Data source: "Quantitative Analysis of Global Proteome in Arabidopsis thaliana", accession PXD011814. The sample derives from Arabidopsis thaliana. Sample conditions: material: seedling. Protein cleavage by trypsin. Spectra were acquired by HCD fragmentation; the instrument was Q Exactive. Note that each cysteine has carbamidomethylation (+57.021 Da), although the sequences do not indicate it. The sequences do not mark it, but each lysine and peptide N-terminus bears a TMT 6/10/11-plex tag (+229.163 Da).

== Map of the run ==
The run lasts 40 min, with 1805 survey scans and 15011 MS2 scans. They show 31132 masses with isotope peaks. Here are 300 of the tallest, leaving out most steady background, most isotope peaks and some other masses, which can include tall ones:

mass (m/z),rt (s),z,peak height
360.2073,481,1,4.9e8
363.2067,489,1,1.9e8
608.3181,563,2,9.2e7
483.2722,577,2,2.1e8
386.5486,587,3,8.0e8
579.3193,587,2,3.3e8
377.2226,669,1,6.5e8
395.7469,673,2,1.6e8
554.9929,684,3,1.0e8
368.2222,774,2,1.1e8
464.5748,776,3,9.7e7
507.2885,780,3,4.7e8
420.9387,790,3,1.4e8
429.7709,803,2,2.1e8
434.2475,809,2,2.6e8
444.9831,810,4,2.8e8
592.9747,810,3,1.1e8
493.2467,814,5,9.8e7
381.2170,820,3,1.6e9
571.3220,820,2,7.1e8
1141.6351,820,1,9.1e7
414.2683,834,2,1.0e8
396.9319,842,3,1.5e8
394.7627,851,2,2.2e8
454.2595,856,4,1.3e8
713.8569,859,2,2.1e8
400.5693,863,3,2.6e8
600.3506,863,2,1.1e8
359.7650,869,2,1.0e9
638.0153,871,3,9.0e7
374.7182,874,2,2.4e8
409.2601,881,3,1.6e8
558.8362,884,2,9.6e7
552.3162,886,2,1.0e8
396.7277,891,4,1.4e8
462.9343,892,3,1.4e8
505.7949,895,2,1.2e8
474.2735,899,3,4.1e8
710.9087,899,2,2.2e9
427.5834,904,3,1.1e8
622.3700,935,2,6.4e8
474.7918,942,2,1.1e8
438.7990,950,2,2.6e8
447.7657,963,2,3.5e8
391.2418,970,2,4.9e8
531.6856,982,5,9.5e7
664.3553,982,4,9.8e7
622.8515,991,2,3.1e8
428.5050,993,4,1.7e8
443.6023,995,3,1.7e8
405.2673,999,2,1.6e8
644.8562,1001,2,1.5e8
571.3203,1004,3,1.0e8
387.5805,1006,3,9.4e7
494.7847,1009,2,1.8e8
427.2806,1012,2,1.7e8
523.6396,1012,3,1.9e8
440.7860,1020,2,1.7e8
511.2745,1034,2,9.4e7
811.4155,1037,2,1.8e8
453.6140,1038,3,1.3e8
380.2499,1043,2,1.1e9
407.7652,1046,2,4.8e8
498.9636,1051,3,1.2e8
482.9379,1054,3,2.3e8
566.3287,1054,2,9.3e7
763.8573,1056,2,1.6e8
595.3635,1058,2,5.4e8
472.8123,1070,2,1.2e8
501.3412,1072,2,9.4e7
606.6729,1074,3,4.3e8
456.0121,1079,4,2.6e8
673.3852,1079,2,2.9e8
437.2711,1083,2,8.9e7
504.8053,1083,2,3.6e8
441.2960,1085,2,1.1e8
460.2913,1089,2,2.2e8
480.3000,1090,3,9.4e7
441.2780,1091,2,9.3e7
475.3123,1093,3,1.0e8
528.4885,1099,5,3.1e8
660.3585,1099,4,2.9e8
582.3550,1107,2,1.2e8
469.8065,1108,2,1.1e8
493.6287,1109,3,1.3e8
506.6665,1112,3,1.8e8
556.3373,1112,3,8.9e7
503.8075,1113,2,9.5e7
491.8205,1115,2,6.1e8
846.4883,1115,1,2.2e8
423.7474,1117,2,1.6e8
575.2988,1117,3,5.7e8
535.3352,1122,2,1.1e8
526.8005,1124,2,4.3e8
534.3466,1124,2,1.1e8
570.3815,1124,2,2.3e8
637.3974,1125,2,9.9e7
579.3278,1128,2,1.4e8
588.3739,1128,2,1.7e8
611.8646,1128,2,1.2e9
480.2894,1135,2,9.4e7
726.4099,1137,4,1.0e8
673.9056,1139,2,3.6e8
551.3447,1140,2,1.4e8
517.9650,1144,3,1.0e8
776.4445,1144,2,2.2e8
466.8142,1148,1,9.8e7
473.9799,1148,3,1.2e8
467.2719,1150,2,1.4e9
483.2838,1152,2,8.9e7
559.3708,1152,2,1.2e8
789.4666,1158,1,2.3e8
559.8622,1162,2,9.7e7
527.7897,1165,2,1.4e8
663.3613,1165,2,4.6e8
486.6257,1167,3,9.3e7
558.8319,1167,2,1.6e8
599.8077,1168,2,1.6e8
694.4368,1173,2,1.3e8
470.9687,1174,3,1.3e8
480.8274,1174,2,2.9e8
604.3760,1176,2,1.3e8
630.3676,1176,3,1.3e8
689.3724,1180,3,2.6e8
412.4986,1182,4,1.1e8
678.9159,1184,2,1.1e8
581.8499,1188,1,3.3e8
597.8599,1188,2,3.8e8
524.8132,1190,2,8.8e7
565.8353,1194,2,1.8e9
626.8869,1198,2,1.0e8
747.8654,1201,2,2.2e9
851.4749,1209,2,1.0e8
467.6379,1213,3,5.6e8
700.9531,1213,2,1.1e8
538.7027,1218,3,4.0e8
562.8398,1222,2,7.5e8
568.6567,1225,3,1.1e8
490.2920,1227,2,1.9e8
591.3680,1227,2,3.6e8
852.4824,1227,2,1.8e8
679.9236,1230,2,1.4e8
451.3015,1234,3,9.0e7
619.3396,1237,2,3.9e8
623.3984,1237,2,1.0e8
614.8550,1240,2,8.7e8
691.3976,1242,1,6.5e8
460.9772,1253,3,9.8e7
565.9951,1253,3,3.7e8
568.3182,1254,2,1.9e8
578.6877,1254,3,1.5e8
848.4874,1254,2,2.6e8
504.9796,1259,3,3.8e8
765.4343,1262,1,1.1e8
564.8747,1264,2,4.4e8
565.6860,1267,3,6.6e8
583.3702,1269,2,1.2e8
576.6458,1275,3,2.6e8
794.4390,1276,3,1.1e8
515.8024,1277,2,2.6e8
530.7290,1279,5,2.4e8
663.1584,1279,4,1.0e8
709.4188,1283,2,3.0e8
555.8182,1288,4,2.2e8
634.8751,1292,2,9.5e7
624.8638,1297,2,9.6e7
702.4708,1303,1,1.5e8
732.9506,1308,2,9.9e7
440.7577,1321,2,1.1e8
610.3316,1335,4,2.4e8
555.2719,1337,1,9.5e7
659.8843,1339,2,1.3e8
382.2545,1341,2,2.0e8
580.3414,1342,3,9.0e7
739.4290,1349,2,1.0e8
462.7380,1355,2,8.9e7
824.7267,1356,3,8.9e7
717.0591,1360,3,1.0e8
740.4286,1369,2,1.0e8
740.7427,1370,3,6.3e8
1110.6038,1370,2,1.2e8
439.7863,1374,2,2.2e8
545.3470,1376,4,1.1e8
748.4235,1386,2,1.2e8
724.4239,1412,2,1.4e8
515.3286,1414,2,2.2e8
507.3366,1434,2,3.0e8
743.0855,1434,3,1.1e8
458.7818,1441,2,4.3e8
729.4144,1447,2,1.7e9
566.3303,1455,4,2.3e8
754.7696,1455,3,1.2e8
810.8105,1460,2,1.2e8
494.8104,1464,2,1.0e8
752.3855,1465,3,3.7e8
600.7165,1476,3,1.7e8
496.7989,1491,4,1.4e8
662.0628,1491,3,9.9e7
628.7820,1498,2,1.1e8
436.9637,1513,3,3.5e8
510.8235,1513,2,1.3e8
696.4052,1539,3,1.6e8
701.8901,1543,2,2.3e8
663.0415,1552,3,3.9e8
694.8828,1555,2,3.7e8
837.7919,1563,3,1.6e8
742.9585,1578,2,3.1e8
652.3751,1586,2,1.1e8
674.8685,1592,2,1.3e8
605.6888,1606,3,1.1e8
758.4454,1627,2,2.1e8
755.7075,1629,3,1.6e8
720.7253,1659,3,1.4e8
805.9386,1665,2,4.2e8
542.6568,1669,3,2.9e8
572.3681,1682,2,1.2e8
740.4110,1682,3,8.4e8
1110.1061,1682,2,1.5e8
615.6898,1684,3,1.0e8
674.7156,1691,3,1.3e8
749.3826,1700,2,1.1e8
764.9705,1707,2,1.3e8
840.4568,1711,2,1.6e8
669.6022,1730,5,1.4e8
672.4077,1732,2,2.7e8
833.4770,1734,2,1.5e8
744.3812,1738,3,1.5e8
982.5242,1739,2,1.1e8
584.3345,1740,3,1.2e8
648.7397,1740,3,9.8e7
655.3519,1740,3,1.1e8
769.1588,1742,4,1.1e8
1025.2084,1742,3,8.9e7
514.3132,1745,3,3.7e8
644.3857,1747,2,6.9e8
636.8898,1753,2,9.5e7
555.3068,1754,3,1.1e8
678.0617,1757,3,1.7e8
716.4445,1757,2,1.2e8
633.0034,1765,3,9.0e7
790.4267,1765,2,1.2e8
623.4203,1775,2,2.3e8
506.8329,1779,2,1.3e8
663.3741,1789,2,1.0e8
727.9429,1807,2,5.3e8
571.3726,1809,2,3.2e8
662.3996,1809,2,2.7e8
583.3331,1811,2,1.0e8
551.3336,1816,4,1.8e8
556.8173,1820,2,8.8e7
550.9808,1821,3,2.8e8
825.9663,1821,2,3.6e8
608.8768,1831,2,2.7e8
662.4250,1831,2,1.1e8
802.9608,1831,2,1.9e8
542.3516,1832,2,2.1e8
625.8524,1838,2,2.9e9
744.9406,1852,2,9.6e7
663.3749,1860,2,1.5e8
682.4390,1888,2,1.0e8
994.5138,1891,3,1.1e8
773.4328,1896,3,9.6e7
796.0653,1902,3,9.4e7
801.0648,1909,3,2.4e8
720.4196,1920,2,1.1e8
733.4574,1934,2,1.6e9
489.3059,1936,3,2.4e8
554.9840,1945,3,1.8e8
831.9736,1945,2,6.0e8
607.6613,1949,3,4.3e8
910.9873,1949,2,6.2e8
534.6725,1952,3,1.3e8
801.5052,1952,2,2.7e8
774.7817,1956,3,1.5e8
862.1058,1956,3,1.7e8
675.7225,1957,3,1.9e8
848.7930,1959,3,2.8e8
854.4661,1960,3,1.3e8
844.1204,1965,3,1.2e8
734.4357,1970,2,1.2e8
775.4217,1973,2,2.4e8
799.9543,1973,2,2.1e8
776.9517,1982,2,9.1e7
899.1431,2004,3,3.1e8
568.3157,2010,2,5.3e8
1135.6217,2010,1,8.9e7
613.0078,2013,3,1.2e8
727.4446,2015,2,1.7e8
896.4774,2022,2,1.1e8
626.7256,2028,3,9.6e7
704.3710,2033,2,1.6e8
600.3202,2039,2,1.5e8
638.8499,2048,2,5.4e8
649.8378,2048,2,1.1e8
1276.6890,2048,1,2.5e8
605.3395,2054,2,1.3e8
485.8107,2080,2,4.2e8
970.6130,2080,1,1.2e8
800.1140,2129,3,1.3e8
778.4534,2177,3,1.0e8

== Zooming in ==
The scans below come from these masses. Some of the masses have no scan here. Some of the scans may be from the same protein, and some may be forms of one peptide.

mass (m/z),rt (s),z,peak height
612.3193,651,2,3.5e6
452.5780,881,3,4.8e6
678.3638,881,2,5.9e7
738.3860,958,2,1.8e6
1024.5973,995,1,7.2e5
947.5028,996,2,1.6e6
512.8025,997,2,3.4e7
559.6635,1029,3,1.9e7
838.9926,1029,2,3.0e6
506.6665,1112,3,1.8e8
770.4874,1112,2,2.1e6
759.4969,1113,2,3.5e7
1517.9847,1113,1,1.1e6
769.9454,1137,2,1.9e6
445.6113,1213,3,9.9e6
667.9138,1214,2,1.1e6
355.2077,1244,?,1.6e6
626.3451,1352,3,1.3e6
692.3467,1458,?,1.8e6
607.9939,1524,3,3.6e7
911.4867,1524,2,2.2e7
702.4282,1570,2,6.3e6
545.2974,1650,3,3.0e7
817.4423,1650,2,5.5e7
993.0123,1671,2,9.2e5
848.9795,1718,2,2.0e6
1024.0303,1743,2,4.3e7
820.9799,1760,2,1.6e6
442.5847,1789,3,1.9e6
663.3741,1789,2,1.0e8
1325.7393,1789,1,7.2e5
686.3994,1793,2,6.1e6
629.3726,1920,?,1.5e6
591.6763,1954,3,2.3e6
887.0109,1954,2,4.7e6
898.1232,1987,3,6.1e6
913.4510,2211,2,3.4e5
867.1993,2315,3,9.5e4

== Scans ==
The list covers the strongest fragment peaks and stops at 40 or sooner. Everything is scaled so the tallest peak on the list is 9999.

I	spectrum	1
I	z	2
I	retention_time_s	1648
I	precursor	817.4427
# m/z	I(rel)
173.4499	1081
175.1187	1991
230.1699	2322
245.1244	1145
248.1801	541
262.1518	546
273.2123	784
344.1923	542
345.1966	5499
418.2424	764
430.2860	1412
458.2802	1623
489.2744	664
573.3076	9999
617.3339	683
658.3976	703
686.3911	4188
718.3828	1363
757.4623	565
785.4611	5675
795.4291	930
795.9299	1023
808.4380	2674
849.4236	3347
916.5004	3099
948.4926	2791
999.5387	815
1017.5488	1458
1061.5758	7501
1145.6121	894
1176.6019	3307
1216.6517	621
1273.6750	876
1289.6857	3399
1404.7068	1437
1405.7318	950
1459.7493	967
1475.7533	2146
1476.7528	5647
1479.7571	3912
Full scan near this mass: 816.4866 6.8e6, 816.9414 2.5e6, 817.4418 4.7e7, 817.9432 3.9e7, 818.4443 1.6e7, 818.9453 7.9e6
Peptide call: DIDLVMTQAGVSR
P(correct): 99%
Interpreted peaks:
ion	m/z
b3	573.3076
y10	1061.5758
b5	785.4611
b1	345.1966
b4	686.3911
y12	1289.6857
y8	849.4236
y11	1176.6019
b6	916.5004
y9	948.4926
precursor-18^2	808.4380
intact tag	230.1699
y1	175.1187
b2	458.2802
b7	1017.5488
a2	430.2860
y7	718.3828
y2-17	245.1244
b8	1145.6121
b10	1273.6750
b7-18	999.5387
y4	418.2424
a4	658.3976
y6	617.3339
y5	489.2744
b9	1216.6517
a5	757.4623
y2	262.1518
y3-17	344.1923

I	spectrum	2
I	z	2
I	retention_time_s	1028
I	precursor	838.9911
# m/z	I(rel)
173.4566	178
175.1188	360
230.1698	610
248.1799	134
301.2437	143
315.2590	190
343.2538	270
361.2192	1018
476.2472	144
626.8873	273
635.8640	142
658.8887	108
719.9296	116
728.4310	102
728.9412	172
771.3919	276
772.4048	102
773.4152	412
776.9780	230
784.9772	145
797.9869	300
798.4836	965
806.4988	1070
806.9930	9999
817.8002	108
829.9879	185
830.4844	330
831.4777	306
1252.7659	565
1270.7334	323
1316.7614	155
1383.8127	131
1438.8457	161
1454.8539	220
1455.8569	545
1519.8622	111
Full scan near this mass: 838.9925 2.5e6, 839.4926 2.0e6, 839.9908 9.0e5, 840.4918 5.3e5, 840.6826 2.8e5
Peptide call: LGM(ox)KPVTDVSR
P(correct): 99%
Interpreted peaks:
ion	m/z
precursor-64^2	806.9930
y3	361.2192
intact tag	230.1698
b8-64	1252.7659
y7	773.4152
y1	175.1188
precursor-17^2	830.4844
y10-64	1270.7334
b1	343.2538
a1	315.2590
precursor-18^2	829.9879
b8	1316.7614
y4	476.2472
b8^2	658.8887

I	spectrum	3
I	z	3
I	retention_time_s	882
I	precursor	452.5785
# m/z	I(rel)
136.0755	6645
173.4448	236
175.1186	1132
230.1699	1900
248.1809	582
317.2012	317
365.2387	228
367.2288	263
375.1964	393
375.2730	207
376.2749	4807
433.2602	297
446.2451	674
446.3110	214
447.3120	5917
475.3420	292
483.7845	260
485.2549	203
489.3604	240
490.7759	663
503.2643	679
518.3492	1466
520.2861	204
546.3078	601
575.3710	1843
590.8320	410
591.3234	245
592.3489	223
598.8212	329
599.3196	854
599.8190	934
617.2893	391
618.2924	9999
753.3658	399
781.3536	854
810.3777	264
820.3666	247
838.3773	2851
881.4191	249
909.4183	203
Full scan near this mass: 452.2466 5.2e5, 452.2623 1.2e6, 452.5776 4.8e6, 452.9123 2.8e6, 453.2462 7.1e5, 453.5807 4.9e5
Peptide call: SEGDYGAAK
P(correct): 99%
Interpreted peaks:
ion	m/z
b4	618.2924
imm(Y)	136.0755
y2	447.3120
y1	376.2749
b6	838.3773
intact tag	230.1699
y4	575.3710
y3	518.3492
b5	781.3536
b3	503.2643
b2	446.2451
a5	753.3658
b1	317.2012
a6	810.3777
a7	881.4191
b6-18	820.3666
b7	909.4183
b3-18	485.2549

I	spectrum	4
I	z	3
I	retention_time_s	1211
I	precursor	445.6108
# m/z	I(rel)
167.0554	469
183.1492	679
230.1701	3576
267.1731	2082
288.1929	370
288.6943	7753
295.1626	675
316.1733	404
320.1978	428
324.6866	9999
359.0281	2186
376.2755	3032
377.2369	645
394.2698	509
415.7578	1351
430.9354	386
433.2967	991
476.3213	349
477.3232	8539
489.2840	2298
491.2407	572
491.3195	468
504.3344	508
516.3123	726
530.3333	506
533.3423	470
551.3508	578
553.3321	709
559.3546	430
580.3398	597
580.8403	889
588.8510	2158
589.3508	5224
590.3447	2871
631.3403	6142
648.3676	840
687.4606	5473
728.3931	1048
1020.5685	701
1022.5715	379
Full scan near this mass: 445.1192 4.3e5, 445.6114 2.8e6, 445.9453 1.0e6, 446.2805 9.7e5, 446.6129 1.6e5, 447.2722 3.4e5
Peptide call: FRDPITK
P(correct): 98%
Interpreted peaks:
ion	m/z
b3^2	324.6866
y2	477.3232
b3-17	631.3403
y4	687.4606
intact tag	230.1701
y1	376.2755
b2^2	267.1731
b4-17	728.3931
b3	648.3676
b2-17	516.3123
b1	377.2369
b2	533.3423
b3-17^2	316.1733

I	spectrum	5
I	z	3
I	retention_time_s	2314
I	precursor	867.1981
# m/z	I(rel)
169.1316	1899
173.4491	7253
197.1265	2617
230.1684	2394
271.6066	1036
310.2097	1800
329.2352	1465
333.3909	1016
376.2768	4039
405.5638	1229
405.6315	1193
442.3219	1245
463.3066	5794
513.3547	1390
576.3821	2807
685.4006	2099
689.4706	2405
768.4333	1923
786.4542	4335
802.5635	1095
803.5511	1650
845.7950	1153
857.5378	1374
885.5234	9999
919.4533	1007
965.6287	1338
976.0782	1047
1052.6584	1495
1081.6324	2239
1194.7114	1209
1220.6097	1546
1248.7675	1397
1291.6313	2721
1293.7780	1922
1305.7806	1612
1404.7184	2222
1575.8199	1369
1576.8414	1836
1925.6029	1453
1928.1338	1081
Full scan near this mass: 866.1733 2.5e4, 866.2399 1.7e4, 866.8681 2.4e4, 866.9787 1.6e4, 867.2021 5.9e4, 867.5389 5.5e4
Peptide call: ALGVDTVPVLVGPVSYLLLSK isolated at M+1
P(correct): 98%
Interpreted peaks:
ion	m/z
b7	885.5234
y2	463.3066
b6	786.4542
y1	376.2768
y3	576.3821
int. VP	197.1265
y4	689.4706
intact tag	230.1684
b9	1081.6324
b5	685.4006
b6-18	768.4333
b11	1293.7780
int. VP-28	169.1316
int. PVL	310.2097
y10	1305.7806
y7	1052.6584
y9	1248.7675
y14^2	857.5378
y6	965.6287
b10	1194.7114
y5	802.5635

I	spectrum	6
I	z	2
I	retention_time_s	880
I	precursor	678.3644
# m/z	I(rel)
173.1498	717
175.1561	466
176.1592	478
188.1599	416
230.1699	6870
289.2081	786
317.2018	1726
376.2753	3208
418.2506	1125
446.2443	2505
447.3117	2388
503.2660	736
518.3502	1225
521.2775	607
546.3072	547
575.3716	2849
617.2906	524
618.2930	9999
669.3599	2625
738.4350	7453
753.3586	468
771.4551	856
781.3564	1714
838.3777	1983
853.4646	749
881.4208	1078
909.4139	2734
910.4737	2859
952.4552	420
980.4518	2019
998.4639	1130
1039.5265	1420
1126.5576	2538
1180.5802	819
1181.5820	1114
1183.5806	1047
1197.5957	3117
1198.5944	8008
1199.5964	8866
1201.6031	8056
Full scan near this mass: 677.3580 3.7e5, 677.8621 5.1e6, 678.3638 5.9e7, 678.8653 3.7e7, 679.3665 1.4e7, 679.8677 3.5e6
Same neutral mass as scan 3, at another charge and at about the same time. Shared peaks include scan 3's b4, b5, b6, b7, y1, y2, y3 and y4.
Peptide call: SEGDYGAAK
P(correct): 99%
Interpreted peaks:
ion	m/z
b4	618.2930
y5	738.4350
intact tag	230.1699
y1	376.2753
y4	575.3716
b7	909.4139
precursor-18^2	669.3599
b2	446.2443
y2	447.3117
b8	980.4518
b6	838.3777
b1	317.2018
b5	781.3564
y8	1039.5265
y3	518.3502
a2	418.2506
a7	881.4208
a1	289.2081
y6	853.4646
b3	503.2660
a5	753.3586
a8	952.4552

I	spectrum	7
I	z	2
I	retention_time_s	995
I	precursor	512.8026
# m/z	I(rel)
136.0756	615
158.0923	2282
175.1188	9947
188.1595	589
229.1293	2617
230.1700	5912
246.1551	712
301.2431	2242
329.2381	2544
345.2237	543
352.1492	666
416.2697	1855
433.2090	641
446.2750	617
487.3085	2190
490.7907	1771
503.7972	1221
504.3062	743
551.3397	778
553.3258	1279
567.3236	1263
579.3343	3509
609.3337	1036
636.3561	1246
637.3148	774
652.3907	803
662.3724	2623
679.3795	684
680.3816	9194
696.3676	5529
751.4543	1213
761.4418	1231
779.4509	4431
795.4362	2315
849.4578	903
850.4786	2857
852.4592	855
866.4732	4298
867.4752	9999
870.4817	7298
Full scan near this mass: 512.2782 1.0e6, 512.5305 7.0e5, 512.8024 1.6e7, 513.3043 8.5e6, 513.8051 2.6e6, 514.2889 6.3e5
Peptide call: VSYTVAR
P(correct): 99%
Interpreted peaks:
ion	m/z
y1	175.1188
b4	680.3816
intact tag	230.1700
y6	696.3676
b5	779.4509
b3	579.3343
b6	850.4786
b4-18	662.3724
y2-17	229.1293
b1	329.2381
y1-17	158.0923
a1	301.2431
b2	416.2697
b5-18	761.4418
precursor-18^2	503.7972
a5	751.4543
y5	609.3337
a4	652.3907
a3	551.3397
y2	246.1551
int. SYT	352.1492
y4	446.2750
imm(Y)	136.0756
y3	345.2237

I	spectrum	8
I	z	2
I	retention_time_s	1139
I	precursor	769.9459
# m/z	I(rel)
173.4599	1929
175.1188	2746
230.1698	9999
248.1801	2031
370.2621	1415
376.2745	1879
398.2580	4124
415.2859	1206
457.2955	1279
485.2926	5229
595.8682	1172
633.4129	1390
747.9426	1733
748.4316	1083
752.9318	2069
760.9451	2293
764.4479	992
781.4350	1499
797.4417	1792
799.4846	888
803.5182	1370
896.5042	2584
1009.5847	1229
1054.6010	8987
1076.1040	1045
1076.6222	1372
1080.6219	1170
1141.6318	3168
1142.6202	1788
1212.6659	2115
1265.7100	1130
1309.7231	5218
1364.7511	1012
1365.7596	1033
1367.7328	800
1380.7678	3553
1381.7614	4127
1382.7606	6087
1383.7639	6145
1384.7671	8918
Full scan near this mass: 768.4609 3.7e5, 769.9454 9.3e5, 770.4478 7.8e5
Peptide call: PASPGTGVIAGGAVR
P(correct): 99%
Interpreted peaks:
ion	m/z
intact tag	230.1698
y12	1054.6010
b3	485.2926
b2	398.2580
y13	1141.6318
y1	175.1188
b8	896.5042
precursor-18^2	760.9451
y14	1212.6659
b7	797.4417
a2	370.2621
a3	457.2955
b9	1009.5847
b10	1080.6219
b13	1265.7100
b14 isotope	1365.7596
b14	1364.7511
y9	799.4846

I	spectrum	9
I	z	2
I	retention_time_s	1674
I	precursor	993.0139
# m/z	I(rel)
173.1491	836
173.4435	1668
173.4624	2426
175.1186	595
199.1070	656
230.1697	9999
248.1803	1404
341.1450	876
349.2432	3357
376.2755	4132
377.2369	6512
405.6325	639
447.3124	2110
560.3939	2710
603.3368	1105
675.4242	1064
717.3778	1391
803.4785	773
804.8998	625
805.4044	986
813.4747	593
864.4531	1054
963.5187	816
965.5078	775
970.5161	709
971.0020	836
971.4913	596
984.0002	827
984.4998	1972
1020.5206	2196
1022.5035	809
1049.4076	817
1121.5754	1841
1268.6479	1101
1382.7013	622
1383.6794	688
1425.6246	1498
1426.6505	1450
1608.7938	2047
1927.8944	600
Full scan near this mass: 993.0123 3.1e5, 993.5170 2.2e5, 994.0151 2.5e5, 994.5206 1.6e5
Peptide call: FPENFTGCQDLAK
P(correct): 99%
Interpreted peaks:
ion	m/z
intact tag	230.1697
b1	377.2369
y1	376.2755
a1	349.2432
y3	560.3939
y7	1020.5206
y2	447.3124
y12	1608.7938
precursor-17^2	984.4998
y8	1121.5754
b10	1425.6246
b4	717.3778
b3	603.3368
y9	1268.6479
y4	675.4242
b5	864.4531
y12^2 isotope	805.4044
int. PEN	341.1450
precursor-18^2	984.0002
y6	963.5187
b7	1022.5035
b6	965.5078
y5	803.4785
y12^2	804.8998
y10	1382.7013

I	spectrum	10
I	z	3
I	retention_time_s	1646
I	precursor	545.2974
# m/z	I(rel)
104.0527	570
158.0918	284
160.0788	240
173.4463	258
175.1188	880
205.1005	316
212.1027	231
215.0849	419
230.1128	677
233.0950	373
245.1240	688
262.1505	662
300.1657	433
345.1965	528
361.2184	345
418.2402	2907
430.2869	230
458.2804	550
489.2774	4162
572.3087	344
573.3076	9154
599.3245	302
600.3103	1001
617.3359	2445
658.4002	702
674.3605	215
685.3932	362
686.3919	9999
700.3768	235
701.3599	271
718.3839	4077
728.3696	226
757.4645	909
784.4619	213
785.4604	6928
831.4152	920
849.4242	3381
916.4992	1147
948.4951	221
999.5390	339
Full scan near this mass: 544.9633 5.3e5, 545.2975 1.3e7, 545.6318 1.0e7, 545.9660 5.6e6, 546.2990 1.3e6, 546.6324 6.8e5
Same neutral mass as scan 1, in a different charge state and at about the same time. Recurring here: scan 1's y1, y2, y4, y5, y6, y7, y8 and y9.
Peptide call: DIDLVMTQAGVSR
P(correct): 99%
Interpreted peaks:
ion	m/z
b4	686.3919
b3	573.3076
b5	785.4604
y5	489.2774
y7	718.3839
y8	849.4242
y4	418.2402
y6	617.3359
b6	916.4992
y6-17	600.3103
y8-18	831.4152
a5	757.4645
y1	175.1188
a4	658.4002
y2-17	245.1240
int. TQ	230.1128
y2	262.1505
imm(M)	104.0527
b2	458.2804
b1	345.1965
y6-18^2	300.1657
int. MT-18	215.0849
int. MT	233.0950
y3	361.2184
b7-18	999.5390
int. MT-28	205.1005
y6-18	599.3245
y1-17	158.0918
y7-17	701.3599
y7-18	700.3768
int. TQ-18	212.1027
a2	430.2869
y9	948.4951

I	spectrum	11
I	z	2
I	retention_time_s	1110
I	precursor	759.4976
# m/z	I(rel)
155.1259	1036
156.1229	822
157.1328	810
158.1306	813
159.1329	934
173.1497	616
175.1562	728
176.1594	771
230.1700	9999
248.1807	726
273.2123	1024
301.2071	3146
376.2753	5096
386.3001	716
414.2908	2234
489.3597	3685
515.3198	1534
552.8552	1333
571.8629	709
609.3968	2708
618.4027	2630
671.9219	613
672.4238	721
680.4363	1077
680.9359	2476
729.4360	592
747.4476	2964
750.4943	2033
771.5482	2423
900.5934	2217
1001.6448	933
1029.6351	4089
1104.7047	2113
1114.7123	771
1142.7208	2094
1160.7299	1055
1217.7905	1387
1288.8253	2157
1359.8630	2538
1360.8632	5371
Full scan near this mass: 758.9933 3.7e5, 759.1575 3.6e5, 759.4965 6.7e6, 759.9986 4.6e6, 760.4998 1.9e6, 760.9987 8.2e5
Peptide call: AIKEEIK
P(correct): 98%
Interpreted peaks:
ion	m/z
intact tag	230.1700
y1	376.2753
b5	1029.6351
y2	489.3597
b1	301.2071
y4	747.4476
y6^2	609.3968
y3	618.4027
b3	771.5482
b2	414.2908
b4	900.5934
y5	1104.7047
b6	1142.7208
precursor-18^2	750.4943
b5^2	515.3198
y6	1217.7905
y5^2	552.8552
a1	273.2123
a5	1001.6448
a2	386.3001
b6^2	571.8629
y4-18	729.4360

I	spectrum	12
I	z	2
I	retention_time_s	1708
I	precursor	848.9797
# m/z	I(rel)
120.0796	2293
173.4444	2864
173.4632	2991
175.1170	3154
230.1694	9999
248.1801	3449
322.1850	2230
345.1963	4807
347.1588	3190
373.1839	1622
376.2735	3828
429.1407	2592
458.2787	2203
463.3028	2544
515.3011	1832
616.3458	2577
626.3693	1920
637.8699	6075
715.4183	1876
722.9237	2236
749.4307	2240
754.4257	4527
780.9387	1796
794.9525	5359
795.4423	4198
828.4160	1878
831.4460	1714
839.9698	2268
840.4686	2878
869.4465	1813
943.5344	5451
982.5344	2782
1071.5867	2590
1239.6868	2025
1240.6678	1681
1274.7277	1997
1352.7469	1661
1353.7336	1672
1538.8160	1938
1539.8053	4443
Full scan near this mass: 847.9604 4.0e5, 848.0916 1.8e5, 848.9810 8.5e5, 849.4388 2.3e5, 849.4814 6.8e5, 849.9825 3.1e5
Peptide call: DIGTVLDQYSK
P(correct): 99%
Interpreted peaks:
ion	m/z
intact tag	230.1694
b7	943.5344
b1	345.1963
y4	754.4257
y1	376.2735
precursor-17^2	840.4686
y6	982.5344
b8	1071.5867
b4	616.3458
y2	463.3028
precursor-18^2	839.9698
b2	458.2787
y9	1239.6868
y3	626.3693
b5	715.4183
b3	515.3011
y5	869.4465
y10	1352.7469

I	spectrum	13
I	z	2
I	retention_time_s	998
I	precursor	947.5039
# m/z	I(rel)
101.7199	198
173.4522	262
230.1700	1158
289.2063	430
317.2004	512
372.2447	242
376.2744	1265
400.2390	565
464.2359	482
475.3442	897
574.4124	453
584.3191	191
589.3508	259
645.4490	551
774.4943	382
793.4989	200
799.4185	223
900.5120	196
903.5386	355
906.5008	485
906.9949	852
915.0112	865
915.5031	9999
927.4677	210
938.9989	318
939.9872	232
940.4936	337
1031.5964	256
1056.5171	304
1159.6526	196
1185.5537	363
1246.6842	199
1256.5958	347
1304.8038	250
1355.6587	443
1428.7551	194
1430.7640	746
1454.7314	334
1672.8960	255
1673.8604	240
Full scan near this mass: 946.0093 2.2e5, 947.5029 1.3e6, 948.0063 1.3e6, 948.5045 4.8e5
Peptide call: SM(ox)PSSQQEEAVVK
P(correct): 99%
Interpreted peaks:
ion	m/z
precursor-64^2	915.5031
y1	376.2744
intact tag	230.1700
y2	475.3442
y11	1430.7640
b2-64	400.2390
y4	645.4490
b1	317.2004
b2	464.2359
y3	574.4124
b11-64	1355.6587
a1	289.2063
y5	774.4943
b9-64	1185.5537
y6	903.5386
b10-64	1256.5958
b12-64	1454.7314
precursor-17^2	938.9989
b8-64	1056.5171
y7	1031.5964
b6-64	799.4185
b7-64	927.4677
y9	1246.6842
y8	1159.6526

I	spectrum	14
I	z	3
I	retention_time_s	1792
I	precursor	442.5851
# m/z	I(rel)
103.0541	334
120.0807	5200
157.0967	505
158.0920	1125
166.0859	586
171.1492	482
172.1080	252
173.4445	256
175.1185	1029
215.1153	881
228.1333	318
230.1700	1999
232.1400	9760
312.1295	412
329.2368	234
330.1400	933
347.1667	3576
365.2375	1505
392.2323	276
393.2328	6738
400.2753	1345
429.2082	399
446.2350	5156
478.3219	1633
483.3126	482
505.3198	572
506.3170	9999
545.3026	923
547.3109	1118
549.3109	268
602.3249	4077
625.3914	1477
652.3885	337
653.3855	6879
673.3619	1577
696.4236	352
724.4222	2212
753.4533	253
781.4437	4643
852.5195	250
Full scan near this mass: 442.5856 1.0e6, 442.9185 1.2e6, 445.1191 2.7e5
Peptide call: YLFAGVVDGR
P(correct): 99%
Interpreted peaks:
ion	m/z
b2	506.3170
y2	232.1400
b3	653.3855
b1	393.2328
imm(F)	120.0807
y4	446.2350
b5	781.4437
y6	602.3249
y3	347.1667
b4	724.4222
intact tag	230.1700
a2	478.3219
y7	673.3619
a1	365.2375
a3	625.3914
y1-17	158.0920
y1	175.1185
y3-17	330.1400
y5	545.3026
y2-17	215.1153
int. GV	157.0967
y4-17	429.2082
a4	696.4236
int. AGV	228.1333
a5	753.4533

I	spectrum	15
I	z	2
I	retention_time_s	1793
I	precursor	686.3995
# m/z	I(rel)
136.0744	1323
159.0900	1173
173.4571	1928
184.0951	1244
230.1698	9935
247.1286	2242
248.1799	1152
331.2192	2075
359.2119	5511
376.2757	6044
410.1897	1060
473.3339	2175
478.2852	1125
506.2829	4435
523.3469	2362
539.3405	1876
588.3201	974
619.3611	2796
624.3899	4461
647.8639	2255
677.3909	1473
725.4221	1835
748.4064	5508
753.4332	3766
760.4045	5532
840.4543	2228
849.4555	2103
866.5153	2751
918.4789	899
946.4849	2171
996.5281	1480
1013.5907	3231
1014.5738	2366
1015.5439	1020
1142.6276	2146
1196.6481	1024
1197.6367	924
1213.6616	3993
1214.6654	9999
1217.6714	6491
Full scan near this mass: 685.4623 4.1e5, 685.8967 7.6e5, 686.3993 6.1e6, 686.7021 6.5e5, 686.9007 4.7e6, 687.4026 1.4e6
Peptide call: EFLETFK
P(correct): 99%
Interpreted peaks:
ion	m/z
intact tag	230.1698
y1	376.2757
b1	359.2119
b4	748.4064
y3	624.3899
b2	506.2829
y4	753.4332
y6	1013.5907
b3	619.3611
y5	866.5153
y2	523.3469
b5	849.4555
a1	331.2192
b6	996.5281
precursor-18^2	677.3909
a2	478.2852

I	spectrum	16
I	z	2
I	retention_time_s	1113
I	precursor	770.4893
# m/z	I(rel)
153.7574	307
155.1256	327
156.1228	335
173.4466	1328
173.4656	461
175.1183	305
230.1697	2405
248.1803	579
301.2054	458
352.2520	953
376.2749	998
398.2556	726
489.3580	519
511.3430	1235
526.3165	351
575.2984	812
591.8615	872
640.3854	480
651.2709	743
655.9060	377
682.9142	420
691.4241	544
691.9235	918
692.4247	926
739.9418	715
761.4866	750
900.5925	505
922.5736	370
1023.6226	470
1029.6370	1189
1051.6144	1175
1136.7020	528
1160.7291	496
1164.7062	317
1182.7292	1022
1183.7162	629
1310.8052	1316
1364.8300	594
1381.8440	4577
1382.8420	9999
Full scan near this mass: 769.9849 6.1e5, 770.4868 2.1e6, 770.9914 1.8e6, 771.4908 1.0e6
Peptide call: AIKEEIK plus a sodium ion in place of a proton (+21.982 Da), site not determined
P(correct): 40%
Interpreted peaks:
ion	m/z
intact tag	230.1697
b5	1051.6144
y1	376.2749
precursor-18^2	761.4866
a6	1136.7020
y2	489.3580
b4	900.5925
y3	640.3854
a5	1023.6226
b1	301.2054
b5^2	526.3165
b6	1164.7062

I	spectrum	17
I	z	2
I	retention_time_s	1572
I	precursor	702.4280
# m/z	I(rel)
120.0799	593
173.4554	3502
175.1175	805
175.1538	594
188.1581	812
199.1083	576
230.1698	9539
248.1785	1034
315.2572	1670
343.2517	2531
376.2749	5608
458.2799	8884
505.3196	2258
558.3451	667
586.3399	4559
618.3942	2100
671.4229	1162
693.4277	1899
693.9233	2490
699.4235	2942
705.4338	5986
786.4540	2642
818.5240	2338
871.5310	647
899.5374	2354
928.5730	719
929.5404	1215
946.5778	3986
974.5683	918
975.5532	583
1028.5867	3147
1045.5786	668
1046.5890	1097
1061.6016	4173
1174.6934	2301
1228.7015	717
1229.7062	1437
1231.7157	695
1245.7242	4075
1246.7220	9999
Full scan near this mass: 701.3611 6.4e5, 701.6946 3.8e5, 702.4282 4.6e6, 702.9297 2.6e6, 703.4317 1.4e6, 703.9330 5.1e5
Peptide call: LDQISLEK
P(correct): 99%
Interpreted peaks:
ion	m/z
intact tag	230.1698
b2	458.2799
y4	705.4338
y1	376.2749
b3	586.3399
y7	1061.6016
y6	946.5778
b7	1028.5867
b4	699.4235
b5	786.4540
b1	343.2517
precursor-18^2 isotope	693.9233
b6	899.5374
y5	818.5240
y2	505.3196
precursor-18^2	693.4277
a1	315.2572
y6-17	929.5404
y6-18	928.5730
a3	558.3451

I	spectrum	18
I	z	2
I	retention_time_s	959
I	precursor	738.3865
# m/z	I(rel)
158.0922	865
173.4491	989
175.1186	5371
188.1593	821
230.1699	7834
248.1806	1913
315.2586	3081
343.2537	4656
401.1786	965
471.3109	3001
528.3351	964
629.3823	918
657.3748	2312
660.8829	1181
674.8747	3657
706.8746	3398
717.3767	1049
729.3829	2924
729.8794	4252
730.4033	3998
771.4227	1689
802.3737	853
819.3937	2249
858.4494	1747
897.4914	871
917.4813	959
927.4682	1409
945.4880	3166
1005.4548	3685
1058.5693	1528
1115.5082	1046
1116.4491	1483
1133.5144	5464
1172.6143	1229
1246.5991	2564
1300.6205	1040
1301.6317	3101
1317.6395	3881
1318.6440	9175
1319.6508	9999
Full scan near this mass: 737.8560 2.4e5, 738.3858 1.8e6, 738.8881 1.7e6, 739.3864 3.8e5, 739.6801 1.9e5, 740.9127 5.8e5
Peptide call: LQGENSSLNER
P(correct): 99%
Interpreted peaks:
ion	m/z
intact tag	230.1699
y10	1133.5144
y1	175.1186
b1	343.2537
precursor-17^2	729.8794
y9	1005.4548
b7	945.4880
a1	315.2586
b2	471.3109
precursor-18^2	729.3829
b4	657.3748
y7	819.3937
b6	858.4494
b5	771.4227
b8	1058.5693
b7-18	927.4682
b9	1172.6143
y10-18	1115.5082
y3-17	401.1786
b3	528.3351
a7	917.4813
a4	629.3823
y1-17	158.0922
y7-17	802.3737

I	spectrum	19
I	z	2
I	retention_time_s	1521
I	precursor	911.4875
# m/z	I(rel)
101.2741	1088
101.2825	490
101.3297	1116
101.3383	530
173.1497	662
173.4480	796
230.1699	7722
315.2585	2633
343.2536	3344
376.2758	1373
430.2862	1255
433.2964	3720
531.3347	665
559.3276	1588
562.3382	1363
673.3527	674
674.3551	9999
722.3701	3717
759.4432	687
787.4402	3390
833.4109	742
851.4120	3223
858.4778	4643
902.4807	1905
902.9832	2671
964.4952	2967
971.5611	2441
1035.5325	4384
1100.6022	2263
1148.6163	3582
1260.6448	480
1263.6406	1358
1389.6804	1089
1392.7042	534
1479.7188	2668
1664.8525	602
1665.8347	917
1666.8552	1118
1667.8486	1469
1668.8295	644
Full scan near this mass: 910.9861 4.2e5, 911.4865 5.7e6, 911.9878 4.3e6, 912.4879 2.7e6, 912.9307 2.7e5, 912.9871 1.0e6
Peptide call: ISEDIALECEGK
P(correct): 99%
Interpreted peaks:
ion	m/z
b4	674.3551
intact tag	230.1699
b6	858.4778
y7	1035.5325
y2	433.2964
y4	722.3701
y8	1148.6163
b5	787.4402
b1	343.2536
y5	851.4120
y6	964.4952
precursor-18^2 isotope	902.9832
y11	1479.7188
a1	315.2585
b7	971.5611
b8	1100.6022
precursor-18^2	902.4807
b3	559.3276
y1	376.2758
y3	562.3382
y9	1263.6406
b2	430.2862
b10	1389.6804
a5	759.4432
a3	531.3347

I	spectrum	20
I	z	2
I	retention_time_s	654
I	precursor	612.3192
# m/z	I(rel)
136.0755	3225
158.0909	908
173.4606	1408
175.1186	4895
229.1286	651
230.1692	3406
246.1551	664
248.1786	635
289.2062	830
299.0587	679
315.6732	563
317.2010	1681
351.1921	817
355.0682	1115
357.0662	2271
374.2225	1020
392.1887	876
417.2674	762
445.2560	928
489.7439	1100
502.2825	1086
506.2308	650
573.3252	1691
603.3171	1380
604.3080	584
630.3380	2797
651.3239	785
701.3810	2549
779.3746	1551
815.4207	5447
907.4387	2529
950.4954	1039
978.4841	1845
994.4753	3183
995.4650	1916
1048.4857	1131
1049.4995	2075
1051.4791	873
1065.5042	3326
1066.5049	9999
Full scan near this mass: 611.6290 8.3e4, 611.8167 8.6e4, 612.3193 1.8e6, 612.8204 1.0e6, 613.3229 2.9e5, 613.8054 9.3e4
Peptide call: SGAGAGANYAR
P(correct): 99%
Interpreted peaks:
ion	m/z
b8	815.4207
y1	175.1186
intact tag	230.1692
imm(Y)	136.0755
b6	630.3380
b7	701.3810
y10	907.4387
b9	978.4841
b5	573.3252
b1	317.2010
y8	779.3746
precursor-18^2	603.3171
b4	502.2825
b2	374.2225
b3	445.2560
y1-17	158.0909
y3-17	392.1887
a1	289.2062
y6	651.3239
a3	417.2674
y2	246.1551
y2-17	229.1286
y4-17	506.2308

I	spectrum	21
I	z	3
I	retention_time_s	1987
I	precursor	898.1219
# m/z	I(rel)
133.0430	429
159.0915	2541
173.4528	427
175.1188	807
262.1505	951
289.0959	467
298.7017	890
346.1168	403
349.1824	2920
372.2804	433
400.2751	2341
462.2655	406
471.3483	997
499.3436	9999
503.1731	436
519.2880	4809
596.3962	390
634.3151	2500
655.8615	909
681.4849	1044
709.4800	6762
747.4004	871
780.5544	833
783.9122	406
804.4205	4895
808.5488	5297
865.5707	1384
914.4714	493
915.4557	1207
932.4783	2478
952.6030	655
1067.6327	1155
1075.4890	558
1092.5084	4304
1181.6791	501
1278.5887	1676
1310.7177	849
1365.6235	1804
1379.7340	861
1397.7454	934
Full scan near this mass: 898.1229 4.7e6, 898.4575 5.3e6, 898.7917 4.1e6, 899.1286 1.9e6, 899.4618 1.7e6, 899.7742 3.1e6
Peptide call: no peptide assigned

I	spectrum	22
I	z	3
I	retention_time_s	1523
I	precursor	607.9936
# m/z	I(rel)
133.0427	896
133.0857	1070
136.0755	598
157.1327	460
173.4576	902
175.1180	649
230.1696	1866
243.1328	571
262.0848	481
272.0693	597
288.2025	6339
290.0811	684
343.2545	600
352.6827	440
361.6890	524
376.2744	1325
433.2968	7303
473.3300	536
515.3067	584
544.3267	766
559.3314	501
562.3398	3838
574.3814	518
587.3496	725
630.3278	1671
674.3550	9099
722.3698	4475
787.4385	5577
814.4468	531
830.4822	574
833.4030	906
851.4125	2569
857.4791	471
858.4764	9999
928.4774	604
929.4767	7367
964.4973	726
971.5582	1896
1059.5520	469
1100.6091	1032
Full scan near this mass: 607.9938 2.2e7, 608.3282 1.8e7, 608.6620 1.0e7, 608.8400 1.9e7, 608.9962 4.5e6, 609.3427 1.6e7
Same neutral mass as scan 19, in a different charge state and at about the same time. Shared peaks include scan 19's b7, b8, y1, y2, y3, y4, y5 and y6.
Peptide call: ISEDIALECEGK
P(correct): 99%
Interpreted peaks:
ion	m/z
b6	858.4764
b4	674.3550
y2	433.2968
b5	787.4385
y4	722.3698
y3	562.3398
y5	851.4125
b7	971.5582
intact tag	230.1696
y1	376.2744
b8	1100.6091
y5-18	833.4030
imm(C(cam))	133.0427
y3-18	544.3267
y6	964.4973
int. EC	290.0811
b1	343.2545
int. EC-18	272.0693
a6	830.4822
int. LE	243.1328
y4^2	361.6890
b3	559.3314
int. EC-28	262.0848
y4-18^2	352.6827

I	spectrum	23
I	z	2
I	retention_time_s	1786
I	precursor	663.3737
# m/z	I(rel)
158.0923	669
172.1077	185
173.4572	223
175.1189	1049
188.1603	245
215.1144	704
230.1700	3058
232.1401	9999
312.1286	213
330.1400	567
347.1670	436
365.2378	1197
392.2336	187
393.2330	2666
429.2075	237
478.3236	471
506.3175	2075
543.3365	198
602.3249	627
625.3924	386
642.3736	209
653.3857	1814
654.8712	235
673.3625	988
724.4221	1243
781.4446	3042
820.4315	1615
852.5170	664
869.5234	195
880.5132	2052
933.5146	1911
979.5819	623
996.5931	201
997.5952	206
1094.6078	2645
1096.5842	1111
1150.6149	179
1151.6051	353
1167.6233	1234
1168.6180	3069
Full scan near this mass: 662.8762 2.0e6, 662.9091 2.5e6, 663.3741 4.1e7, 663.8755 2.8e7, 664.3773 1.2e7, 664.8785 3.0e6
The same neutral mass as scan 14, at another charge and at about the same time. Recurring here: that scan's b3, b4, b5, y1, y2, y3, y6 and y7.
Peptide call: YLFAGVVDGR
P(correct): 99%
Interpreted peaks:
ion	m/z
y2	232.1401
intact tag	230.1700
b5	781.4446
b1	393.2330
b8	1094.6078
b2	506.3175
b6	880.5132
y9	933.5146
b3	653.3857
y8	820.4315
b4	724.4221
a1	365.2378
y1	175.1189
y7	673.3625
y2-17	215.1144
y1-17	158.0923
a6	852.5170
y6	602.3249
b7	979.5819
y3-17	330.1400
a2	478.3236
y3	347.1670
a3	625.3924
y4-17	429.2075

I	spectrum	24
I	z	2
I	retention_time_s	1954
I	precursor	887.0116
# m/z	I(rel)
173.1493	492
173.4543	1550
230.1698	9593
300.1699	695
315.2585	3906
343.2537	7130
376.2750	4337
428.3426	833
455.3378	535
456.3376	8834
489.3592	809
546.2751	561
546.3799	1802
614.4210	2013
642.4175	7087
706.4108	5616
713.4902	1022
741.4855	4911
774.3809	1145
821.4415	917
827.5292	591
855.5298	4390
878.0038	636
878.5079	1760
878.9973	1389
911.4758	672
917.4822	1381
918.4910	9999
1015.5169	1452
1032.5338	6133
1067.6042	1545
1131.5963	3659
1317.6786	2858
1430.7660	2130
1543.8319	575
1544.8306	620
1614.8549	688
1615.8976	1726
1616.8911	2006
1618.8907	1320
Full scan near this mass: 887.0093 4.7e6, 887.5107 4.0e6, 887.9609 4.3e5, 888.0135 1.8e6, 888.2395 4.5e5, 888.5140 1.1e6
Peptide call: ILWVNPDCGLK
P(correct): 99%
Interpreted peaks:
ion	m/z
y6	918.4910
intact tag	230.1698
b2	456.3376
b1	343.2537
b3	642.4175
y7	1032.5338
y4	706.4108
b4	741.4855
b5	855.5298
y1	376.2750
a1	315.2585
y8	1131.5963
y9	1317.6786
y10	1430.7660
a3	614.4210
y3	546.3799
b7	1067.6042
a4	713.4902
y5	821.4415
a2	428.3426
y2	489.3592
int. LW	300.1699
precursor-18^2	878.0038
a5	827.5292

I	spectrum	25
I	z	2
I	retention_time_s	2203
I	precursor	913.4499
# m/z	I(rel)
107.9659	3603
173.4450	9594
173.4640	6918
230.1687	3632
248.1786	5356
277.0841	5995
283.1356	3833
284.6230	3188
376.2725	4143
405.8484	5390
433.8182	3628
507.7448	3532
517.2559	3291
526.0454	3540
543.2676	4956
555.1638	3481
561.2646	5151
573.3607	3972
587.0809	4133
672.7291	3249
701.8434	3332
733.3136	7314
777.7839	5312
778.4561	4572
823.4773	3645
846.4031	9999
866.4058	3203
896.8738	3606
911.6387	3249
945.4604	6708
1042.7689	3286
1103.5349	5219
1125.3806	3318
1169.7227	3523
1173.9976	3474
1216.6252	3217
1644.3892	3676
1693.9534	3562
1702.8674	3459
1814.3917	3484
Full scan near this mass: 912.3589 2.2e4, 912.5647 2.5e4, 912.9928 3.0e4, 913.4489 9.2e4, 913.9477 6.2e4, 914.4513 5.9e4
Peptide call: ESN(deam)GDIVSAIM(ox)ELTT
P(correct): 65%
Interpreted peaks:
ion	m/z
b6	846.4031
b5	733.3136
b7	945.4604
b9	1103.5349
b3	561.2646
b3-18	543.2676
intact tag	230.1687
b10	1216.6252

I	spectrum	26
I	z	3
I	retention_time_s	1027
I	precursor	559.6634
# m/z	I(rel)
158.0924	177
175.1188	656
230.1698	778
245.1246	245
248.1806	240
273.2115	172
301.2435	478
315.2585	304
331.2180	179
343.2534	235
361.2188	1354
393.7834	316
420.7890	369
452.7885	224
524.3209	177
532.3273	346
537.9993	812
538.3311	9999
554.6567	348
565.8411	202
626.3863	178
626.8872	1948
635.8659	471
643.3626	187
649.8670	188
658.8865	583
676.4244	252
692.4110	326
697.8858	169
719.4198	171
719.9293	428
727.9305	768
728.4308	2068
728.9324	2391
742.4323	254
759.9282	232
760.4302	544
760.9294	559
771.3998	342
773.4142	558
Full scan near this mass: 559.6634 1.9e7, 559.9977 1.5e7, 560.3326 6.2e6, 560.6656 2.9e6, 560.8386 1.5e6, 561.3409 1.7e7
Same neutral mass as scan 2, at another charge and at about the same time. Shared peaks include that scan's b1, b8^2, y1, y3 and y7.
Peptide call: LGM(ox)KPVTDVSR
P(correct): 99%
Interpreted peaks:
ion	m/z
precursor-64^3	538.3311
y3	361.2188
intact tag	230.1698
y1	175.1188
b8^2	658.8865
y7	773.4142
a1	315.2585
y2-17	245.1246
b1	343.2534
b4^2	452.7885
y8^2	565.8411
y1-17	158.0924

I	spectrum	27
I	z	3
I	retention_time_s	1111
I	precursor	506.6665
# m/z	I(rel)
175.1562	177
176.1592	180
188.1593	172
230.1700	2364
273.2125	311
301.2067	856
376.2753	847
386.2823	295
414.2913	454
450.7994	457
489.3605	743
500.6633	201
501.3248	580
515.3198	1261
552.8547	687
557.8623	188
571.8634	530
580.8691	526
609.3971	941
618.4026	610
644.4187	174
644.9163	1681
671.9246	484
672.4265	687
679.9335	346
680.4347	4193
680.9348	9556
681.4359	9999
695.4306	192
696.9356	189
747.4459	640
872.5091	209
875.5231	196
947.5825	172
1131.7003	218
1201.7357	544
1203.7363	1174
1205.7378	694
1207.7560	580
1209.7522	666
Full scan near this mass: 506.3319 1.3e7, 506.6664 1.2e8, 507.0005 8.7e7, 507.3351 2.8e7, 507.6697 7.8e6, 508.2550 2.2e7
Same neutral mass as scan 11, at another charge and at about the same time. Shared peaks include that scan's b5^2, b6^2, y1, y2, y3, y4, y5^2 and y6^2.
Peptide call: AIKEEIK
P(correct): 98%
Interpreted peaks:
ion	m/z
intact tag	230.1700
b5^2	515.3198
y6^2	609.3971
b1	301.2067
y1	376.2753
y2	489.3605
y5^2	552.8547
y4	747.4459
y3	618.4026
b6^2	571.8634
b4^2	450.7994
b2	414.2913
a1	273.2125
b3^2	386.2823
precursor-18^3	500.6633

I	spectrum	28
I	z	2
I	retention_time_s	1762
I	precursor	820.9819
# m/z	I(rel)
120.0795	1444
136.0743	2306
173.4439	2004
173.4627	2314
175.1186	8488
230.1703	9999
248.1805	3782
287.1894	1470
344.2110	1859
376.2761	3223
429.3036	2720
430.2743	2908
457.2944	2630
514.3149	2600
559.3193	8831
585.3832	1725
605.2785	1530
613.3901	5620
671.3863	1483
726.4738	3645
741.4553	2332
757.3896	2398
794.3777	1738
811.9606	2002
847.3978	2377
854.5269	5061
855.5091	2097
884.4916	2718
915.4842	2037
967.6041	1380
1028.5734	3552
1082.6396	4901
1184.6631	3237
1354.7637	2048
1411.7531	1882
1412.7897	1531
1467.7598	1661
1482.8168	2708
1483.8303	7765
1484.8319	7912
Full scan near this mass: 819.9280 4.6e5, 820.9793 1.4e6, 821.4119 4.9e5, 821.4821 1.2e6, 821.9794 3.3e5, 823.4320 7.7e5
Peptide call: GGIGVIQIDEAALR
P(correct): 99%
Interpreted peaks:
ion	m/z
intact tag	230.1703
y5	559.3193
y1	175.1186
b5	613.3901
b7	854.5269
b9	1082.6396
b6	726.4738
y9	1028.5734
y11	1184.6631
y4	430.2743
a3	429.3036
b3	457.2944
b4	514.3149
y13	1354.7637
y8	915.4842
precursor-18^2	811.9606
b2	344.2110
b1	287.1894
b8	967.6041

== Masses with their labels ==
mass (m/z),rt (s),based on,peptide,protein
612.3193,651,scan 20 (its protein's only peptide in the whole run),SGAGAGANYAR,At3g07010 (rests on one peptide)
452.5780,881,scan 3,SEGDYGAAK,rps5
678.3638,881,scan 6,SEGDYGAAK,rps5
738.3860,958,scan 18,LQGENSSLNER,GBPL3
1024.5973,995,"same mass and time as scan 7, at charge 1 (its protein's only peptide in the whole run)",VSYTVAR,ARP1 (or a close relative) (rests on one peptide)
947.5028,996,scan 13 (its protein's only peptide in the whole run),SM(ox)PSSQQEEAVVK,MHJ24.11 (rests on one peptide)
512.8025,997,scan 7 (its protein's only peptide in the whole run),VSYTVAR,ARP1 (or a close relative) (rests on one peptide)
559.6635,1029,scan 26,LGM(ox)KPVTDVSR,At4g10480
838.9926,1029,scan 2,LGM(ox)KPVTDVSR,At4g10480
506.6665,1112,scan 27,AIKEEIK,MS1 (or a close relative)
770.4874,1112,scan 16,"AIKEEIK, carrying a sodium ion in place of a proton (+21.982 Da) at an undetermined site (only a guess)","MS1 (or a close relative), if the peptide is right"
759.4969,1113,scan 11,AIKEEIK,MS1 (or a close relative)
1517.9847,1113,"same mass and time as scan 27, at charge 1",AIKEEIK,MS1 (or a close relative)
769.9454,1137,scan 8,PASPGTGVIAGGAVR,rps5
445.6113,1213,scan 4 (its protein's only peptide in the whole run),FRDPITK,HBP5 (rests on one peptide)
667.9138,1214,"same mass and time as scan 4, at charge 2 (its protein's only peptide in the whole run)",FRDPITK,HBP5 (rests on one peptide)
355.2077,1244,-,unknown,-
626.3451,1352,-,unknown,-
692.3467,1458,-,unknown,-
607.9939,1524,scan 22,ISEDIALECEGK,PSAN
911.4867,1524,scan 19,ISEDIALECEGK,PSAN
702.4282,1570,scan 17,LDQISLEK,GBPL3
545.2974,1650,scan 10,DIDLVMTQAGVSR,At4g10480 (or a close relative)
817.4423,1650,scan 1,DIDLVMTQAGVSR,At4g10480 (or a close relative)
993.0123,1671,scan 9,FPENFTGCQDLAK,PSAN
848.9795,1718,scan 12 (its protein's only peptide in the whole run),DIGTVLDQYSK,UKL4 (rests on one peptide)
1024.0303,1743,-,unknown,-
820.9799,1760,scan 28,GGIGVIQIDEAALR,MS1 (or a close relative)
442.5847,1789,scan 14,YLFAGVVDGR,MS1 (or a close relative)
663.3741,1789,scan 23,YLFAGVVDGR,MS1 (or a close relative)
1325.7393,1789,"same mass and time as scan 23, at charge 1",YLFAGVVDGR,MS1 (or a close relative)
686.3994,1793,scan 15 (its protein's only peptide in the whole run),EFLETFK,SDP6 (rests on one peptide)
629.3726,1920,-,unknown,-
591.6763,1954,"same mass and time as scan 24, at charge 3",ILWVNPDCGLK,MS1 (or a close relative)
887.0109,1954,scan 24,ILWVNPDCGLK,MS1 (or a close relative)
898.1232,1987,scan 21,unknown,-
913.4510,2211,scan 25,ESN(deam)GDIVSAIM(ox)ELTT (uncertain),"At4g10480, if the peptide is right"
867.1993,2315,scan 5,ALGVDTVPVLVGPVSYLLLSK isolated at M+1,MS1

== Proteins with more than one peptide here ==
- Scans 1, 2, 10 and 26: 2 peptides of Nascent polypeptide-associated complex subunit alpha-like protein 4 (At4g10480, Q9SZY1). These scans cover residues 78-88 and 177-189 of its 212 residues. 1 of the peptides could also come from a close relative. Scan 25 may belong here too.
- Scans 3, 6 and 8: 2 peptides of Small ribosomal subunit protein uS5c (rps5, P93014). These scans cover residues 222-230 and 235-249 of its 303 residues.
- Scans 5, 11, 14, 23, 24, 27 and 28: 5 peptides of 5-methyltetrahydropteroyltriglutamate--homocysteine methyltransferase 1 (MS1, O50008). These scans cover residues 146-166, 287-296, 466-472, 597-610 and 726-736 of its 765 residues. 4 of the peptides could also come from a close relative. Scan 16 may belong here too.
- Scans 9, 19 and 22: 2 peptides of Photosystem I reaction center subunit N, chloroplastic (PSAN, P49107). These scans cover residues 128-140 and 147-158 of its 171 residues.
- Scans 17 and 18: 2 peptides of Guanylate-binding family protein (GBPL3, F4KG14). These scans cover residues 281-288 and 568-578 of its 1082 residues.